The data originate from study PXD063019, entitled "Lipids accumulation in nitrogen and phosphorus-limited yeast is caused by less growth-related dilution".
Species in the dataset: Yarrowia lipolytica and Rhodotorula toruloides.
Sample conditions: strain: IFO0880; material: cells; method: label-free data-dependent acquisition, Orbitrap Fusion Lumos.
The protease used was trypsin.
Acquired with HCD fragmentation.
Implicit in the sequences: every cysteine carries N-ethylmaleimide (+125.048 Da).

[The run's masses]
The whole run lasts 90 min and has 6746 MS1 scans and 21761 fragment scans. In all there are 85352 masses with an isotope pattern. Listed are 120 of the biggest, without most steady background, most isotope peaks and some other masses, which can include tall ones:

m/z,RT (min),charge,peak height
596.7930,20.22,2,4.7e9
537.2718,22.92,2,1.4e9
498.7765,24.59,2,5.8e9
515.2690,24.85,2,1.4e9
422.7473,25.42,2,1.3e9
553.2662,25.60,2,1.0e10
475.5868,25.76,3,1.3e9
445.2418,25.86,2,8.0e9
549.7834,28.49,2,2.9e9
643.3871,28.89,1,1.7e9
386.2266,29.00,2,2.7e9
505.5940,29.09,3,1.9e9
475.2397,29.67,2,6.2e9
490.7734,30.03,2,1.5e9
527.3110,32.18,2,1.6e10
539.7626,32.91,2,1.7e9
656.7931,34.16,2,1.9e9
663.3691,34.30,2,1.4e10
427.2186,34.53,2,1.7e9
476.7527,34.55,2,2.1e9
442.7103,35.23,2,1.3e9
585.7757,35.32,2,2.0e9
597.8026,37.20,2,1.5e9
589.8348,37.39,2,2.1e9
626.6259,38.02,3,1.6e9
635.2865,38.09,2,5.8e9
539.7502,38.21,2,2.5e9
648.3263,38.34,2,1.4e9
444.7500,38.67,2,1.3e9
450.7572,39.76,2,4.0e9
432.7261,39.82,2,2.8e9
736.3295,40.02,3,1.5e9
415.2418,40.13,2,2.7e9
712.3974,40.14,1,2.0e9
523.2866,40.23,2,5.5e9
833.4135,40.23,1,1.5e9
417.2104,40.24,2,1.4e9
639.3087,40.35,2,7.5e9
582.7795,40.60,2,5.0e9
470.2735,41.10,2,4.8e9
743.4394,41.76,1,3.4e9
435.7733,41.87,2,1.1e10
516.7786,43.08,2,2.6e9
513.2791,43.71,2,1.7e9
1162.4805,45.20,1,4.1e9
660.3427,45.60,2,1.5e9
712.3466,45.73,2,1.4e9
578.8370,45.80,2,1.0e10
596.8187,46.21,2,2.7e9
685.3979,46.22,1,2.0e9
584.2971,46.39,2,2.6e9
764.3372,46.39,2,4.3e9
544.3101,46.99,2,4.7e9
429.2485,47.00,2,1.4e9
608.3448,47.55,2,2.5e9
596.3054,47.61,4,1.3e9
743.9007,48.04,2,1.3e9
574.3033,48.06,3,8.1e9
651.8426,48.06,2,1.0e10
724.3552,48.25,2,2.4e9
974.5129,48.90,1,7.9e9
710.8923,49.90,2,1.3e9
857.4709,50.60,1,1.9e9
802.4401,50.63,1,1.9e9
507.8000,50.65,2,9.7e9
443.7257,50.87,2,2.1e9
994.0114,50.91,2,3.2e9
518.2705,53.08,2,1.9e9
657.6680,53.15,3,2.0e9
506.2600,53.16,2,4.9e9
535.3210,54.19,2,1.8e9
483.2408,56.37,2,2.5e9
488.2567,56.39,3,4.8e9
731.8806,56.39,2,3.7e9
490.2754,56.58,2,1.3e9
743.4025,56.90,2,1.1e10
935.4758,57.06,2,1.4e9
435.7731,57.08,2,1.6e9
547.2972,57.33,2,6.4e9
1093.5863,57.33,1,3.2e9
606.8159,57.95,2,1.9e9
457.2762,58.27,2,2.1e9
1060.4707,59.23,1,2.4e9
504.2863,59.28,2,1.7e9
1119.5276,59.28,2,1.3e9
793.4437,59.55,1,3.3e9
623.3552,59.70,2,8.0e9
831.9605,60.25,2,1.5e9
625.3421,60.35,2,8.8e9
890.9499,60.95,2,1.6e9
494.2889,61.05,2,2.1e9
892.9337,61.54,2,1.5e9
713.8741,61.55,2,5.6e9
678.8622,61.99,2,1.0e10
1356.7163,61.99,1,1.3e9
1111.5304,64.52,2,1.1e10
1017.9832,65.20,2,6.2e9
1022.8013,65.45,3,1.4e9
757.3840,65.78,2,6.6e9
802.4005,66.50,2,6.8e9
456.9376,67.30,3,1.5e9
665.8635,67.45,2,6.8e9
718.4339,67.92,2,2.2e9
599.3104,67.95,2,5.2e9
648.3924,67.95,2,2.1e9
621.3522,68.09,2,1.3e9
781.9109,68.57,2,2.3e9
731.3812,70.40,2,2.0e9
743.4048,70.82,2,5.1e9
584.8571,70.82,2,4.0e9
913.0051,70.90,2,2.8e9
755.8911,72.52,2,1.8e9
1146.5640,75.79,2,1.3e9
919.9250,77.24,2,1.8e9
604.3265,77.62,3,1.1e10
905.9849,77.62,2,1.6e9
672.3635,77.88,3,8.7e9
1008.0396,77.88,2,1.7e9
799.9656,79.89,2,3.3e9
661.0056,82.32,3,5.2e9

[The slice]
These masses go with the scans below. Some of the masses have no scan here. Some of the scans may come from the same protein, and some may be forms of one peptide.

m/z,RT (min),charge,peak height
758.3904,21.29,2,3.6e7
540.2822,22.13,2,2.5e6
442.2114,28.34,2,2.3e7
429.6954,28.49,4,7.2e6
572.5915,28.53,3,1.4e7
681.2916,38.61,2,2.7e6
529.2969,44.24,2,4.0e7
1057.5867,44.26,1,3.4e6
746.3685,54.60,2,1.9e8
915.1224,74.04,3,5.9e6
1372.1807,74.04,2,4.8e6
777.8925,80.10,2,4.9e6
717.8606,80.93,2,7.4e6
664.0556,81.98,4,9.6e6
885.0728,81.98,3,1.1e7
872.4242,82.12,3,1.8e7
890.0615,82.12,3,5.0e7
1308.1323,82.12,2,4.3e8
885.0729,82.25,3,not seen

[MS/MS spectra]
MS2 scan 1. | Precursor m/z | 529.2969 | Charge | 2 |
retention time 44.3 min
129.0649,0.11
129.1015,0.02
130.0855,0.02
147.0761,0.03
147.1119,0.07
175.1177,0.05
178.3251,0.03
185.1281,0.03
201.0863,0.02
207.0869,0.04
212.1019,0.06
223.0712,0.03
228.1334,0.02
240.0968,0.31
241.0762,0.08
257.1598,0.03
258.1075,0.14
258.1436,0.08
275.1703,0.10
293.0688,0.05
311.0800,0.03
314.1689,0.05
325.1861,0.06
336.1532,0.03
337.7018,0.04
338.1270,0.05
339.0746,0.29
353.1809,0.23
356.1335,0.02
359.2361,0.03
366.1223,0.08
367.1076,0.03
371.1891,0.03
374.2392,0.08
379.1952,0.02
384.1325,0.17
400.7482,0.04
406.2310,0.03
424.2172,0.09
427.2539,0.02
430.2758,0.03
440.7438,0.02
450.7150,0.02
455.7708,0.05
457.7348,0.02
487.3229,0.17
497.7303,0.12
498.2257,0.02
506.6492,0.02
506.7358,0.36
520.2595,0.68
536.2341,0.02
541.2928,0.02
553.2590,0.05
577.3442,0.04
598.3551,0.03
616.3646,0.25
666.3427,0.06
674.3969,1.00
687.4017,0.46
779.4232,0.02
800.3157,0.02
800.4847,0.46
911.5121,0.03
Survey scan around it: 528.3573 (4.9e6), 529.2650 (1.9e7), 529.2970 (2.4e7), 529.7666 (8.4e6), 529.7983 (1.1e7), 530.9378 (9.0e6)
What each peak is: 129.1015 y1-18 | 130.0855 y1-17 | 147.1119 y1 | 185.1281 internal LA | 201.0863 internal AE | 228.1334 internal VQ | 240.0968 b2-18 | 257.1598 y2-18 | 258.1075 b2 | 258.1436 y2-17 | 275.1703 y2 | 314.1689 internal LAE | 353.1809 b3-18 | 371.1891 b3 | 374.2392 y3 | 400.7482 y7^2 | 424.2172 b4-18 | 427.2539 internal LAEL | 455.7708 y8-18^2 | 487.3229 y4 | 553.2590 b5-18 | 598.3551 y5-18 | 616.3646 y5 | 666.3427 b6-18 | 687.4017 y6 | 800.4847 y7 | 911.5121 y8-17
Rank 1: EQLAELVQK
Conf.: 0.99
Alternatives: n/a
Source protein: Symplekin tight junction protein C terminal-domain containing protein (FGENESH: predicted gene_9.101, A0A0K3CGS5)

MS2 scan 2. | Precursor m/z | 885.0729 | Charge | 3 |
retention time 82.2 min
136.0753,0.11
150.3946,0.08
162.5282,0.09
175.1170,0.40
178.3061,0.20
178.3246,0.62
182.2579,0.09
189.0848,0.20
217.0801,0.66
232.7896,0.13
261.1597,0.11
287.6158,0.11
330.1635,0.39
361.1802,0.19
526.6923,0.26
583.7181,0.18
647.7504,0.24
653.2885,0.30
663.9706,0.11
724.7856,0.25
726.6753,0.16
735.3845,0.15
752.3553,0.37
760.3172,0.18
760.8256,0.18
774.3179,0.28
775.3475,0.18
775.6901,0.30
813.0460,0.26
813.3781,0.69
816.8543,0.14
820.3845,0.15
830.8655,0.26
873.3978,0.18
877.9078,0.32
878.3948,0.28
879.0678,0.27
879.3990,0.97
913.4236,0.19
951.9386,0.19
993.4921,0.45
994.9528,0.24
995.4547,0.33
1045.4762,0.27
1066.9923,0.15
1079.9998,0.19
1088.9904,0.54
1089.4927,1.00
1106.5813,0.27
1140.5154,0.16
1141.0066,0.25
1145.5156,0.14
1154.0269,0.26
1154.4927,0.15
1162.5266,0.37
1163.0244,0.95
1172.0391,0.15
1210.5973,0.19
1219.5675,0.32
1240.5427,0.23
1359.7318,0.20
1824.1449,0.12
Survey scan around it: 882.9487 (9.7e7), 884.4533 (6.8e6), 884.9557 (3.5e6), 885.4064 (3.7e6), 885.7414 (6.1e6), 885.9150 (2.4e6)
What each peak is: 136.0753 immonium Y | 175.1170 y1 | 189.0848 a2 | 217.0801 b2 | 261.1597 internal IF | 330.1635 b3 | 361.1802 y3 | 653.2885 y5 | 735.3845 y13-18^2 | 752.3553 y6 | 775.3475 y20^3 | 813.0460 y21^3 | 813.3781 y21^3+i | 877.9078 y15^2 | 879.0678 p-18^3 | 879.3990 p-17^3 | 913.4236 y16^2 | 993.4921 y8 | 994.9528 y17^2 | 995.4547 y17^2+i | 1045.4762 y18^2 | 1079.9998 y19-18^2 | 1088.9904 y19^2 | 1089.4927 y19^2+i | 1106.5813 y9 | 1154.0269 y20-17^2 | 1162.5266 y20^2 | 1163.0244 y20^2+i | 1359.7318 y12
Rank 1: SEIFSTYADNQPGVLIQVYEGER and a calcium ion in place of two protons (+37.947 Da), position not fixed by the fragments
Conf.: 0.90
Alternatives: n/a
Source protein: Heat shock protein 70 family (AAT19DRAFT_9983, A0A2T0A1H5)

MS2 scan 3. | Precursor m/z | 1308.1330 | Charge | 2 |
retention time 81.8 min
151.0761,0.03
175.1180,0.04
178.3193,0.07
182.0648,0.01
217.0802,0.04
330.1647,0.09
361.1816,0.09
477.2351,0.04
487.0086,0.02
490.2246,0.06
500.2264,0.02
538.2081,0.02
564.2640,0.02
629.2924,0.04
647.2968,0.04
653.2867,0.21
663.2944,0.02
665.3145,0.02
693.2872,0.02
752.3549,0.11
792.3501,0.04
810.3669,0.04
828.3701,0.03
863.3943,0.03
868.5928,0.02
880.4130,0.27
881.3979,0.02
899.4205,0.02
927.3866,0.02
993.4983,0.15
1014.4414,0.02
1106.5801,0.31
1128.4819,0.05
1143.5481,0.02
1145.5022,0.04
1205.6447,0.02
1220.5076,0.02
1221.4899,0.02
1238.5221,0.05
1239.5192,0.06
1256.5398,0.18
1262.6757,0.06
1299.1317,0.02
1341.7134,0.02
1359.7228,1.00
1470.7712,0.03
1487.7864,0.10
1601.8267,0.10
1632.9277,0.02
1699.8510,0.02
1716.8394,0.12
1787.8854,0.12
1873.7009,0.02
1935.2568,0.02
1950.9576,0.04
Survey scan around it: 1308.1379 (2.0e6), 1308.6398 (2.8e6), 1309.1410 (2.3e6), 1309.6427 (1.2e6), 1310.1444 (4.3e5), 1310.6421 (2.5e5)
Compared with scan 2, this peptide measures about 37.95 Da lighter. The peaks in common include that scan's b3, y1, y3, y5, y6, y8, y9 and y12. Shifted by that mass, divided by the ion's charge: scan 2's y20^2 to 1143.5481.
What each peak is: 175.1180 y1 | 217.0802 b2 | 330.1647 b3 | 361.1816 y3 | 477.2351 b4 | 490.2246 y4 | 564.2640 b5 | 647.2968 b6-18 | 653.2867 y5 | 665.3145 b6 | 752.3549 y6 | 810.3669 b7-18 | 828.3701 b7 | 863.3943 y7-17 | 880.4130 y7 | 881.3979 b8-18 | 899.4205 b8 | 993.4983 y8 | 1014.4414 b9 | 1106.5801 y9 | 1128.4819 b10 | 1143.5481 y20^2 | 1205.6447 y10 | 1238.5221 b11-18 | 1239.5192 b11-17 | 1256.5398 b11 | 1262.6757 y11 | 1299.1317 p-18^2 | 1341.7134 y12-18 | 1359.7228 y12 | 1470.7712 y13-17 | 1487.7864 y13 | 1601.8267 y14 | 1716.8394 y15 | 1787.8854 y16 | 1950.9576 y17
Rank 1: SEIFSTYADNQPGVLIQVYEGER
Conf.: 0.99
Alternatives: n/a
Source protein: Heat shock protein 70 family (AAT19DRAFT_9983, A0A2T0A1H5)

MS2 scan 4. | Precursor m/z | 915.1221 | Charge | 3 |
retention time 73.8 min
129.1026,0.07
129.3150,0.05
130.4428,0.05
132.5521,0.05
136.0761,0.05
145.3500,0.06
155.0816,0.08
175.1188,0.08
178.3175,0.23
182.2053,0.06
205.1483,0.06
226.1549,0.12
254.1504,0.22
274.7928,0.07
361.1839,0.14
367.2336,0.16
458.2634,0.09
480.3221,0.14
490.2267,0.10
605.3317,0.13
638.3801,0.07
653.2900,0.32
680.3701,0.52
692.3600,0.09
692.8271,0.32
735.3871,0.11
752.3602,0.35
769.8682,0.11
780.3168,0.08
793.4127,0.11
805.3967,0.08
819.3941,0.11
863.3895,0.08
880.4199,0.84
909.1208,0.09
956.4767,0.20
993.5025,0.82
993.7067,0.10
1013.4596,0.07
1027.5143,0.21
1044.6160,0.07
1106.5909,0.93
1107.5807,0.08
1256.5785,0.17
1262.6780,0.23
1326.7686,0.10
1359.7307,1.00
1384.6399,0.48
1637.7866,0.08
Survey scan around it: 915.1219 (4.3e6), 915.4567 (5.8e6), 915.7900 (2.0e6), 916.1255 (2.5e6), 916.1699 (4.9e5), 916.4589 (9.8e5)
Relative to scan 3, the neutral mass is about 128.09 Da heavier. The peaks in common include scan 3's y4, y5, y6, y7, y8, y9, y11 and y12. Moved by the same mass: scan 3's b3 to 458.2634 (b4 here), b4 to 605.3317 (b5 here), b5 to 692.3600 (b6 here), b6 to 793.4127 (b7 here), b7 to 956.4767 (b8 here).
What each peak is: 136.0761 immonium Y | 155.0816 internal PG | 175.1188 y1 | 254.1504 internal PGV | 361.1839 y3 | 367.2336 internal PGVL | 458.2634 b4 | 480.3221 internal PGVLI | 490.2267 y4 | 605.3317 b5 | 653.2900 y5 | 680.3701 y12^2 | 692.3600 b6 | 692.8271 b12^2 | 735.3871 y13-18^2 | 752.3602 y6 | 769.8682 b14^2 | 793.4127 b7 | 819.3941 b15^2 | 863.3895 y7-17 | 880.4199 y7 | 909.1208 p-18^3 | 956.4767 b8 | 993.5025 y8 | 1027.5143 b9 | 1106.5909 y9 | 1256.5785 b11 | 1262.6780 y11 | 1359.7307 y12 | 1384.6399 b12 | 1637.7866 b15
Rank 1: KSEIFSTYADNQPGVLIQVYEGER
Conf.: 0.99
Alternatives: n/a
Source protein: Heat shock protein 70 family (AAT19DRAFT_9983, A0A2T0A1H5)

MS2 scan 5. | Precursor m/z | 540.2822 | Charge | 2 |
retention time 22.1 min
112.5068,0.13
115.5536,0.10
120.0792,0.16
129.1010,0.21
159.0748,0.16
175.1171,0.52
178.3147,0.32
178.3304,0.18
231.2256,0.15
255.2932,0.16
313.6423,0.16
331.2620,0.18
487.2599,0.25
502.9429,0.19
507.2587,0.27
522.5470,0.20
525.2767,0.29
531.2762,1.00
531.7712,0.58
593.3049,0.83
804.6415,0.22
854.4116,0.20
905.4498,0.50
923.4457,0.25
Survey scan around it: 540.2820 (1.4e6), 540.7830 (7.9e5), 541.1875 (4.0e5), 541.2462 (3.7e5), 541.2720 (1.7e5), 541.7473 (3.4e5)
What each peak is: none made
Rank 1: no reliable match

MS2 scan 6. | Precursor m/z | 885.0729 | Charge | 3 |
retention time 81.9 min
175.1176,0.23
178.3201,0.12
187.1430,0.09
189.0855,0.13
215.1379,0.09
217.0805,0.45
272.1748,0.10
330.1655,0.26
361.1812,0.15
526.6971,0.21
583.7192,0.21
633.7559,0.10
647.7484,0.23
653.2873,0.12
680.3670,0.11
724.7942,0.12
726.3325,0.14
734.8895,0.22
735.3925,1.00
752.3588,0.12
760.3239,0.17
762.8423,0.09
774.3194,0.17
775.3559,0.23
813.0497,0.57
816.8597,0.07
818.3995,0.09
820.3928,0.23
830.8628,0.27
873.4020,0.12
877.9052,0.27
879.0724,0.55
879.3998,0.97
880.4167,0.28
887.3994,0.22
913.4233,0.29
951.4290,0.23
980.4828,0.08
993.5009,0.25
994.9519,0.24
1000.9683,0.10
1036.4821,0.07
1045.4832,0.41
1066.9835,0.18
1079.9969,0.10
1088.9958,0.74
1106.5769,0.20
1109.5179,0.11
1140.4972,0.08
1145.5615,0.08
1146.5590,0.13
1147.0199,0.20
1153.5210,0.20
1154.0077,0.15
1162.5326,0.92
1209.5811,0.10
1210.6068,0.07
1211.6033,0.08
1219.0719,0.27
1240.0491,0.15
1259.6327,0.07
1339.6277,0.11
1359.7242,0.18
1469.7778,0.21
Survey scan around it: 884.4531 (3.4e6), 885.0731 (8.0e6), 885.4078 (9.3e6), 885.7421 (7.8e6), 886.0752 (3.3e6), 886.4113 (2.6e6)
Same precursor as scan 2 and at about the same time. The peaks in common include scan 2's y15^2, y16^2, y17^2, y18^2, y19^2, y20^2, y20^3 and y21^3.
What each peak is: 175.1176 y1 | 189.0855 a2 | 217.0805 b2 | 330.1655 b3 | 361.1812 y3 | 653.2873 y5 | 680.3670 y12^2 | 735.3925 y13-18^2 | 752.3588 y6 | 775.3559 y20^3 | 813.0497 y21^3 | 877.9052 y15^2 | 879.0724 p-18^3 | 879.3998 p-17^3 | 880.4167 y7 | 913.4233 y16^2 | 993.5009 y8 | 994.9519 y17^2 | 1036.4821 y18-18^2 | 1045.4832 y18^2 | 1079.9969 y19-18^2 | 1088.9958 y19^2 | 1106.5769 y9 | 1153.5210 y20-18^2 | 1154.0077 y20-17^2 | 1162.5326 y20^2 | 1219.0719 y21^2 | 1359.7242 y12 | 1469.7778 y13-18
Rank 1: SEIFSTYADNQPGVLIQVYEGER, carrying a calcium ion in place of two protons (+37.947 Da) at an undetermined site
Conf.: 0.90
Alternatives: n/a
Source protein: Heat shock protein 70 family (AAT19DRAFT_9983, A0A2T0A1H5)

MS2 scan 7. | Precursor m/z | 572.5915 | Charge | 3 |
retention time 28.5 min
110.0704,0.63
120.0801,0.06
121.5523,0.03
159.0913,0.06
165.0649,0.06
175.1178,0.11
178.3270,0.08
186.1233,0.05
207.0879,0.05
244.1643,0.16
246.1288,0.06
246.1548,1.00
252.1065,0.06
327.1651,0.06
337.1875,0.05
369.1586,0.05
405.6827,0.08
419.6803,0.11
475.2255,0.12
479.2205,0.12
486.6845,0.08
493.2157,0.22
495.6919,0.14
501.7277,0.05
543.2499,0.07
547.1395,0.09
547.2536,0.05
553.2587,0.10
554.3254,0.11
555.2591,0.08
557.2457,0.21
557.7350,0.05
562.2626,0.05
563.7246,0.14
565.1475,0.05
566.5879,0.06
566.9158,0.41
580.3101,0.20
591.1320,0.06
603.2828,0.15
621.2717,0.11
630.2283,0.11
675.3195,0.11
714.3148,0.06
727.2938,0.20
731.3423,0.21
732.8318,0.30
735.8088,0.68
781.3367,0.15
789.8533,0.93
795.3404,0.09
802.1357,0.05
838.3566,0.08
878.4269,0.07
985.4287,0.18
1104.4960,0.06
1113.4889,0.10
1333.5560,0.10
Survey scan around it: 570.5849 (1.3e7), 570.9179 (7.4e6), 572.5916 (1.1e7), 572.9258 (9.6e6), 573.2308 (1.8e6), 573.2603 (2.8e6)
What each peak is: 110.0704 immonium H | 120.0801 immonium F | 159.0913 immonium W | 175.1178 y1 | 246.1548 y2 | 252.1065 b2 | 419.6803 b6^2 | 475.2255 y4 | 493.2157 b7^2 | 557.2457 b8^2 | 566.5879 p-18^3 | 566.9158 p-17^3 | 603.2828 y5 | 621.2717 b9^2 | 675.3195 y10^2 | 714.3148 y6-17 | 727.2938 b11-17^2 | 731.3423 y6 | 732.8318 y11^2 | 735.8088 b11^2 | 781.3367 y12-17^2 | 789.8533 y12^2 | 838.3566 b6 | 985.4287 b7 | 1113.4889 b8
Rank 1: HNDREWFQQNDAR
Conf.: 0.99
Alternatives: n/a
Source protein: RHTO0S10e00188g1_1 (RHTO0S_10e00188g, A0A061B4N8)

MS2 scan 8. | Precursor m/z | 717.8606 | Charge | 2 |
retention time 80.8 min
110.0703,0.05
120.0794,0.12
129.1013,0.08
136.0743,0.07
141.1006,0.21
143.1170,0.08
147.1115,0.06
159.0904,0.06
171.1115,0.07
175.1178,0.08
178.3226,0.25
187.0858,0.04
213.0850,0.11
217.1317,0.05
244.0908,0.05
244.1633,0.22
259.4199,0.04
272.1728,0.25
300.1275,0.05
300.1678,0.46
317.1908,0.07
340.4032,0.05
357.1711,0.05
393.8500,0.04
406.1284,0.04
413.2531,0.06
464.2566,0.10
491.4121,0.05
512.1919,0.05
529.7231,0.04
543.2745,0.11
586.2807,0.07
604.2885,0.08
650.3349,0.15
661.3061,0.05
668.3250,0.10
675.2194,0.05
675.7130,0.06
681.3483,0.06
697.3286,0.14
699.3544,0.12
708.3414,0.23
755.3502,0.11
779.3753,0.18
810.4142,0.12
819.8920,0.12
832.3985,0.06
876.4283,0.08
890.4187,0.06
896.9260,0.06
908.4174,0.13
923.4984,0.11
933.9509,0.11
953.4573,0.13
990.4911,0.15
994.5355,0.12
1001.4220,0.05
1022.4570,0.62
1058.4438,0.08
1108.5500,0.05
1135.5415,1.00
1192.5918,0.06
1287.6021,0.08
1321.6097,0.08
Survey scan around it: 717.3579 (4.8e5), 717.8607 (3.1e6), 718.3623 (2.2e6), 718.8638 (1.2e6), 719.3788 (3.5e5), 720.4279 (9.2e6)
What each peak is: 120.0794 immonium F | 159.0904 immonium W | 175.1178 y1 | 244.0908 internal NE | 272.1728 a2 | 300.1678 b2 | 317.1908 y3 | 357.1711 internal LNE | 413.2531 b3 | 464.2566 y4 | 650.3349 y5 | 779.3753 y6 | 908.4174 y7 | 1022.4570 y8 | 1135.5415 y9 | 1321.6097 y10
Rank 1: IWLNEEWFAAR
Conf.: 0.99
Alternatives: n/a
Source protein: Symplekin tight junction protein C terminal-domain containing protein (FGENESH: predicted gene_9.101, A0A0K3CGS5)

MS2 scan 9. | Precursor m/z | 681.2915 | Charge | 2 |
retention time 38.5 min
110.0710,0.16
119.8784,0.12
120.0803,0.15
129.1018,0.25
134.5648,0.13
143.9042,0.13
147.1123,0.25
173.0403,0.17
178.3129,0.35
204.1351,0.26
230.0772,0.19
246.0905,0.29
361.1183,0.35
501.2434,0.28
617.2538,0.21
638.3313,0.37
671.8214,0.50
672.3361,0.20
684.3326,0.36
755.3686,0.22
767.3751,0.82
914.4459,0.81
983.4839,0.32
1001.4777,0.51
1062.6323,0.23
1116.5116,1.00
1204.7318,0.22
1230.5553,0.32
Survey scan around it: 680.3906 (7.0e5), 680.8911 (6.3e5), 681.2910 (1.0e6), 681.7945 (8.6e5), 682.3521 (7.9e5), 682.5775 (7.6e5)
What each peak is: 120.0803 immonium F | 230.0772 internal ND | 246.0905 b2 | 361.1183 b3 | 501.2434 y8^2 | 638.3313 y5 | 767.3751 y6 | 914.4459 y7 | 1001.4777 y8 | 1116.5116 y9 | 1230.5553 y10
Rank 1: MNDSFETAYQR
Conf.: 0.99
Alternatives: n/a
Source protein: Replication factor C subunit 3 (Rt10032_c18g5967, A0A511KNJ7)

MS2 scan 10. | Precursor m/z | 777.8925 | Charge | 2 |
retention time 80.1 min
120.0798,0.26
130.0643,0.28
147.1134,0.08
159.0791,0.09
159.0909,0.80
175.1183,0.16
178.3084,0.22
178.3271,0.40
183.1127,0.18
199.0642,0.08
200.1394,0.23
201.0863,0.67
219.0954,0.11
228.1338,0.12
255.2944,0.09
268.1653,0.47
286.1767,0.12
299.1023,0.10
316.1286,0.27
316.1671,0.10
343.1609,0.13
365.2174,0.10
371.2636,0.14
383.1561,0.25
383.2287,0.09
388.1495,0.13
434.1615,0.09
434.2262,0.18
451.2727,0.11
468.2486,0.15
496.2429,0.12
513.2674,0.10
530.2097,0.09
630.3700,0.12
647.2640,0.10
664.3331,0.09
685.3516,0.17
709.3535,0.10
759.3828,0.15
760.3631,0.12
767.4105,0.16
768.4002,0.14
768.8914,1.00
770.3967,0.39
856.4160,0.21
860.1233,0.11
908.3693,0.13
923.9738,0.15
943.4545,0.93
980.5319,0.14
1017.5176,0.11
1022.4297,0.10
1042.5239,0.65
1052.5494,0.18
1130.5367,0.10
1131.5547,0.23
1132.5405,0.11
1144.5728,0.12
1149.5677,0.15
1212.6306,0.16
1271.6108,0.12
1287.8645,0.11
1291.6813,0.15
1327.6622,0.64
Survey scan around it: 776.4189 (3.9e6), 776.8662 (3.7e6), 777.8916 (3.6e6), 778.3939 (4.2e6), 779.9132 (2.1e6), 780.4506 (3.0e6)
What each peak is: 120.0798 immonium F | 175.1183 y1 | 200.1394 a2 | 228.1338 b2 | 343.1609 b3 | 383.1561 b4-17 | 451.2727 y3 | 496.2429 b5-17 | 513.2674 b5 | 664.3331 y11^2 | 709.3535 y5 | 768.8914 p-18^2 | 856.4160 y6 | 943.4545 y7 | 1042.5239 y8 | 1212.6306 y10 | 1327.6622 y11
Rank 1: QVDGLVSFEEYIR
Conf.: 0.99
Alternatives: n/a
Source protein: Actin cross-linking (FGENESH: predicted gene_14.115, A0A0K3CM22)

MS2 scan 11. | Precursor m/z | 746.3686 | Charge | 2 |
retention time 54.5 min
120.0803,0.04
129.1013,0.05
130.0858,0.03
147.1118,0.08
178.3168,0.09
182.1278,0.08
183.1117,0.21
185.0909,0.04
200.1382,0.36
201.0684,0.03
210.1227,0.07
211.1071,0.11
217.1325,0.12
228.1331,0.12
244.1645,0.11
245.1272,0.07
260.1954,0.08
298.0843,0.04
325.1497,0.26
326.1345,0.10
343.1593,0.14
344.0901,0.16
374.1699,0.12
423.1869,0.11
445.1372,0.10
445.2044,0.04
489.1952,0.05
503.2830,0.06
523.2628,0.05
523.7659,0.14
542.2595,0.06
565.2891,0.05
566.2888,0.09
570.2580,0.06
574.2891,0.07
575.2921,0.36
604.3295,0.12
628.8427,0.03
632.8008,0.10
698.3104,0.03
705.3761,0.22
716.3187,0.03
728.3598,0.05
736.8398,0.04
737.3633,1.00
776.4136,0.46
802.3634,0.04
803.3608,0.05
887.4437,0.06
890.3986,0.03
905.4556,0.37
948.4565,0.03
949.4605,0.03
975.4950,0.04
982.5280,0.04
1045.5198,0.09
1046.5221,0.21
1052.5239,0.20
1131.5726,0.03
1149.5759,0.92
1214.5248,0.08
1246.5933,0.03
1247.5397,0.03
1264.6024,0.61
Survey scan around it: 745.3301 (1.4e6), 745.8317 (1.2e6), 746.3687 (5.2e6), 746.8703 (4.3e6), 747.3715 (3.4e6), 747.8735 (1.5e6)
What each peak is: 120.0803 immonium F | 129.1013 y1-18 | 130.0858 y1-17 | 147.1118 y1 | 200.1382 a2 | 210.1227 b2-18 | 211.1071 b2-17 | 217.1325 internal PF-28 | 228.1331 b2 | 245.1272 internal PF | 260.1954 y2 | 325.1497 b3-18 | 326.1345 b3-17 | 343.1593 b3 | 374.1699 internal PFE | 423.1869 b4-17 | 445.2044 internal PFEA | 489.1952 internal DPFE | 503.2830 y5 | 566.2888 y11-18^2 | 570.2580 b5-17 | 575.2921 y11^2 | 604.3295 y6 | 632.8008 y12^2 | 698.3104 b6-18 | 705.3761 y7 | 716.3187 b6 | 737.3633 p-18^2 | 776.4136 y8 | 887.4437 y9-18 | 905.4556 y9 | 1052.5239 y10 | 1131.5726 y11-18 | 1149.5759 y11 | 1214.5248 b12-18 | 1246.5933 y12-18 | 1264.6024 y12
Rank 1: QVDPFEATTGGEIK
Conf.: 0.99
Alternatives: n/a
Source protein: FGENESH: predicted gene_4.13 protein (FGENESH: predicted gene_4.13, A0A0K3CGT2)

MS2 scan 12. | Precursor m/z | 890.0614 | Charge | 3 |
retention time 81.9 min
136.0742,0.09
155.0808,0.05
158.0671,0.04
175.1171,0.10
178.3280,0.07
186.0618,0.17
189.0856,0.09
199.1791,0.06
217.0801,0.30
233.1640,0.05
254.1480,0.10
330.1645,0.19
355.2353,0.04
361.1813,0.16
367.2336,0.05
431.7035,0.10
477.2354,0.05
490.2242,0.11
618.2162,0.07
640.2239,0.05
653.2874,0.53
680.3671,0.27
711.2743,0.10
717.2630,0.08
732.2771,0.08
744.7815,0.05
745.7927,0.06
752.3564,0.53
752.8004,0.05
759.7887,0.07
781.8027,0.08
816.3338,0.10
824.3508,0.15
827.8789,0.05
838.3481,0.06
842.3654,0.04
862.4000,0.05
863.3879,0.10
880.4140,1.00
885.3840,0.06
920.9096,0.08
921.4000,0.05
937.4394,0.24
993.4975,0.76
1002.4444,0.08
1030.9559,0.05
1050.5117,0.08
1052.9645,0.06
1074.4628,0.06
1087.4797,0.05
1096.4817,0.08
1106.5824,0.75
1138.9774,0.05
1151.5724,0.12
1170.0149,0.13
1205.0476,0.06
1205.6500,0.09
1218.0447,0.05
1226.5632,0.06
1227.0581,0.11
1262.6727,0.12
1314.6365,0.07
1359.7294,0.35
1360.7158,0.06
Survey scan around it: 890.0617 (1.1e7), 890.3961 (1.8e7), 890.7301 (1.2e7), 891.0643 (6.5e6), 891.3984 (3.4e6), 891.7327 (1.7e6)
Compared with scan 3, this peptide measures about 52.91 Da heavier. The peaks in common include scan 3's y5, y6, y7, y8, y9, y10, y11 and y12. Shifted by that mass, divided by the ion's charge: scan 3's y20^2 to 1170.0149.
What each peak is: 136.0742 immonium Y | 155.0808 internal PG | 175.1171 y1 | 189.0856 a2 | 217.0801 b2 | 254.1480 internal PGV | 330.1645 b3 | 355.2353 internal LIQ | 361.1813 y3 | 367.2336 internal PGVL | 431.7035 y7-18^2 | 477.2354 b4 | 490.2242 y4 | 653.2874 y5 | 680.3671 y12^2 | 752.3564 y6 | 862.4000 y7-18 | 863.3879 y7-17 | 880.4140 y7 | 885.3840 y15^2 | 920.9096 y16^2 | 993.4975 y8 | 1002.4444 y17^2 | 1052.9645 y18^2 | 1087.4797 y19-18^2 | 1096.4817 y19^2 | 1106.5824 y9 | 1170.0149 y20^2 | 1205.6500 y10 | 1218.0447 y21-17^2 | 1226.5632 y21^2 | 1227.0581 y21^2+i | 1262.6727 y11 | 1359.7294 y12
Rank 1: SEIFSTYADNQPGVLIQVYEGER with an iron(III) ion in place of three protons (+52.911 Da); the site is not settled
Conf.: 0.90
Alternatives: n/a
Source protein: Heat shock protein 70 family (AAT19DRAFT_9983, A0A2T0A1H5)

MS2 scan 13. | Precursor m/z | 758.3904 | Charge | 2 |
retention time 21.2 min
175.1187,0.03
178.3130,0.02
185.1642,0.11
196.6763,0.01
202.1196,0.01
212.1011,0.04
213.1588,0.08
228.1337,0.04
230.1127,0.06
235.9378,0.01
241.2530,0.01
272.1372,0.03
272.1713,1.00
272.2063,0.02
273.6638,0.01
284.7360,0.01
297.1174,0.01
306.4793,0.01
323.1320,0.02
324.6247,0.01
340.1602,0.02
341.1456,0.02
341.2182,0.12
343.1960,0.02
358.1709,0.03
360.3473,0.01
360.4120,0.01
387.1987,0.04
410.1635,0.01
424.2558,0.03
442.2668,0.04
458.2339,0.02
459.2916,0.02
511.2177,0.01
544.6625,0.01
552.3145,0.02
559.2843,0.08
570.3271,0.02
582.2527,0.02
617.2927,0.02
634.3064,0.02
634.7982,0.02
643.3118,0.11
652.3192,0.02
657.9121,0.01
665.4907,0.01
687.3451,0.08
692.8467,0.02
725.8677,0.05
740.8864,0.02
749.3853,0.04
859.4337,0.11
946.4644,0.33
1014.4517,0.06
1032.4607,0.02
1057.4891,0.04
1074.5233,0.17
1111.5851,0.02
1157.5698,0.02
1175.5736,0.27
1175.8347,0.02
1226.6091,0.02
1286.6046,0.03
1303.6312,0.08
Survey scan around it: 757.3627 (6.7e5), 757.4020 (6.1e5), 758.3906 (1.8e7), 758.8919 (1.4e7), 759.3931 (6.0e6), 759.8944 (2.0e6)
What each peak is: 175.1187 y1 | 185.1642 a2 | 202.1196 internal QT-28 | 213.1588 b2 | 228.1337 internal VQ | 230.1127 internal QT | 272.1713 y2 | 340.1602 internal QTQ-18 | 341.2182 b3 | 358.1709 internal QTQ | 387.1987 y3 | 424.2558 b4-18 | 442.2668 b4 | 458.2339 y4 | 552.3145 b5-18 | 559.2843 y5 | 570.3271 b5 | 643.3118 y12-18^2 | 652.3192 y12^2 | 687.3451 y6 | 692.8467 y13-18^2 | 749.3853 p-18^2 | 859.4337 y8 | 946.4644 y9 | 1057.4891 y10-17 | 1074.5233 y10 | 1111.5851 b11-18 | 1157.5698 y11-18 | 1175.5736 y11 | 1226.6091 b12-18 | 1286.6046 y12-17 | 1303.6312 y12
Rank 1: IVQTQSTAQTADPR
Conf.: 0.99
Alternatives: n/a
Source protein: Symplekin tight junction protein C terminal-domain containing protein (FGENESH: predicted gene_9.101, A0A0K3CGS5)

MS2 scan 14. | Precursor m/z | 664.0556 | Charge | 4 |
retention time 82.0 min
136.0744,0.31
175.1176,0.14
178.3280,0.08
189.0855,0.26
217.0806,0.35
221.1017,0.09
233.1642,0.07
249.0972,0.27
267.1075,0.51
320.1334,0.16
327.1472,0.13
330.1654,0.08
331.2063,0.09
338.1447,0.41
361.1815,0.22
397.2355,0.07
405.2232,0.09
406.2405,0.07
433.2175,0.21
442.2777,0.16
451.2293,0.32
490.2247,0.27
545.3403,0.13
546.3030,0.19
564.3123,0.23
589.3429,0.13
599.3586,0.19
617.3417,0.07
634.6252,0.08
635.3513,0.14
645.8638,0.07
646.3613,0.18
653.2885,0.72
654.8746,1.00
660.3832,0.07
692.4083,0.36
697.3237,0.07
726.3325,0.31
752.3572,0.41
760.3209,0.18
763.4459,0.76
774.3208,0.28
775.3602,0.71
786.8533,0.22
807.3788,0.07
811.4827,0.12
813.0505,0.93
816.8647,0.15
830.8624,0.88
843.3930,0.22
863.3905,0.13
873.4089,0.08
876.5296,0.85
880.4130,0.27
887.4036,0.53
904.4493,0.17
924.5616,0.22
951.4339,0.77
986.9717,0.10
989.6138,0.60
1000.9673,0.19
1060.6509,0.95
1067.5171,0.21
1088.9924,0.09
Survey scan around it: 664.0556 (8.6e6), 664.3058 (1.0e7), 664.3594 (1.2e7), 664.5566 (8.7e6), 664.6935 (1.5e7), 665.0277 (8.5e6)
What each peak is: 136.0744 immonium Y | 175.1176 y1 | 189.0855 a2 | 217.0806 b2 | 327.1472 y5^2 | 330.1654 b3 | 361.1815 y3 | 490.2247 y4 | 653.2885 y5 | 752.3572 y6 | 863.3905 y7-17 | 880.4130 y7 | 1088.9924 y19^2
Rank 1: SEIFSTYADNQPGVLIQVYEGER + a calcium ion in place of two protons (+37.947 Da) (site open)
Conf.: 0.40
Alternatives: n/a
Source protein: Heat shock protein 70 family (AAT19DRAFT_9983, A0A2T0A1H5), if the peptide is right

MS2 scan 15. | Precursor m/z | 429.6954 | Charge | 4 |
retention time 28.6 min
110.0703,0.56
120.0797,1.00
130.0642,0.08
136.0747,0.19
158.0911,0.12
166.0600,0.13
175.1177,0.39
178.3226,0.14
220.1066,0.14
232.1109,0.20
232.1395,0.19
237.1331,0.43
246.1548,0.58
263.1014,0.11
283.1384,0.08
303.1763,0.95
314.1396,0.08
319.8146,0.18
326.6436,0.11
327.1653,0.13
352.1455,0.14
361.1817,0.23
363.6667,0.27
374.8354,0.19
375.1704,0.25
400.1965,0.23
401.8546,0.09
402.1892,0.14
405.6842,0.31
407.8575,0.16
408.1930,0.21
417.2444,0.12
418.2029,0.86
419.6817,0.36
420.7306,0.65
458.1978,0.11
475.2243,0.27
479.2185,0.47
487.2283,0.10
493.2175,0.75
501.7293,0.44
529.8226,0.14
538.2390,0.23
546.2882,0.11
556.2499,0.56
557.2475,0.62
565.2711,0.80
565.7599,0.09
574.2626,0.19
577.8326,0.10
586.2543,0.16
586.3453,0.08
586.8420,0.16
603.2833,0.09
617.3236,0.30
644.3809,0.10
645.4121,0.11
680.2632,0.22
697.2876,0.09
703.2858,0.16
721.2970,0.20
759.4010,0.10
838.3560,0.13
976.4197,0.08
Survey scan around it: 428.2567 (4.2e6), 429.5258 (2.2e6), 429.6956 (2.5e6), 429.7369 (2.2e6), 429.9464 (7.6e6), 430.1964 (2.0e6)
Same neutral mass as scan 7, at another charge and at about the same time. Recurring here: scan 7's b6, b6^2, b7^2, b8^2, y1, y2, y4 and y5.
What each peak is: 110.0703 immonium H | 120.0797 immonium F | 158.0911 y1-17 | 175.1177 y1 | 246.1548 y2 | 326.6436 b5^2 | 361.1817 y3 | 419.6817 b6^2 | 458.1978 y4-17 | 475.2243 y4 | 493.2175 b7^2 | 557.2475 b8^2 | 586.2543 y5-17 | 603.2833 y5 | 838.3560 b6
Rank 1: HNDREWFQQNDAR
Conf.: 0.99
Alternatives: n/a
Source protein: RHTO0S10e00188g1_1 (RHTO0S_10e00188g, A0A061B4N8)

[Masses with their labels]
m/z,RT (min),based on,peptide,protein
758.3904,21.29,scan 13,IVQTQSTAQTADPR,Symplekin tight junction protein C terminal-domain containing protein (A0A0K3CGS5)
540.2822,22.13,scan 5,no label,-
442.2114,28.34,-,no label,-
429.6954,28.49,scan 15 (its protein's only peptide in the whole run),HNDREWFQQNDAR,RHTO0S10e00188g1_1 (A0A061B4N8) (rests on one peptide)
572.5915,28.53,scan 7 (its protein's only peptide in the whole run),HNDREWFQQNDAR,RHTO0S10e00188g1_1 (A0A061B4N8) (rests on one peptide)
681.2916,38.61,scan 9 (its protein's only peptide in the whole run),MNDSFETAYQR,Replication factor C subunit 3 (A0A511KNJ7) (rests on one peptide)
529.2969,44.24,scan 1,EQLAELVQK,Symplekin tight junction protein C terminal-domain containing protein (A0A0K3CGS5)
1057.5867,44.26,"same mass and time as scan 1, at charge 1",EQLAELVQK,Symplekin tight junction protein C terminal-domain containing protein (A0A0K3CGS5)
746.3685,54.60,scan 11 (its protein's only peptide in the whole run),QVDPFEATTGGEIK,FGENESH: predicted gene_4.13 protein (A0A0K3CGT2) (rests on one peptide)
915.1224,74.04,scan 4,KSEIFSTYADNQPGVLIQVYEGER,Heat shock protein 70 family (A0A2T0A1H5)
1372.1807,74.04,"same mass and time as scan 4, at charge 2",KSEIFSTYADNQPGVLIQVYEGER,Heat shock protein 70 family (A0A2T0A1H5)
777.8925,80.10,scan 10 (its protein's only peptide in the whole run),QVDGLVSFEEYIR,Actin cross-linking (A0A0K3CM22) (rests on one peptide)
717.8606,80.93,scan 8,IWLNEEWFAAR,Symplekin tight junction protein C terminal-domain containing protein (A0A0K3CGS5)
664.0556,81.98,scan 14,"SEIFSTYADNQPGVLIQVYEGER plus a calcium ion in place of two protons (+37.947 Da), site not determined (only a guess)","Heat shock protein 70 family (A0A2T0A1H5), if the peptide is right"
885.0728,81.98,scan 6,SEIFSTYADNQPGVLIQVYEGER + a calcium ion in place of two protons (+37.947 Da) (site open),Heat shock protein 70 family (A0A2T0A1H5)
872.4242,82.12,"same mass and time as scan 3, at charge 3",SEIFSTYADNQPGVLIQVYEGER,Heat shock protein 70 family (A0A2T0A1H5)
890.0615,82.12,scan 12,SEIFSTYADNQPGVLIQVYEGER with an iron(III) ion in place of three protons (+52.911 Da) (unlocalised),Heat shock protein 70 family (A0A2T0A1H5)
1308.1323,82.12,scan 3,SEIFSTYADNQPGVLIQVYEGER,Heat shock protein 70 family (A0A2T0A1H5)
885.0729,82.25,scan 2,SEIFSTYADNQPGVLIQVYEGER with a calcium ion in place of two protons (+37.947 Da); the site is not settled,Heat shock protein 70 family (A0A2T0A1H5)

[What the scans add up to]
- Scans 1, 8 and 13: 3 peptides of Symplekin tight junction protein C terminal-domain containing protein (FGENESH: predicted gene_9.101, A0A0K3CGS5). These scans cover residues 124-137, 499-509 and 982-990 of its 1040 residues.
- Scans 2, 3, 4, 6 and 12: 2 peptides of Heat shock protein 70 family (AAT19DRAFT_9983, A0A2T0A1H5). These scans cover residues 423-446 of its 663 residues. Scan 14 may belong here too.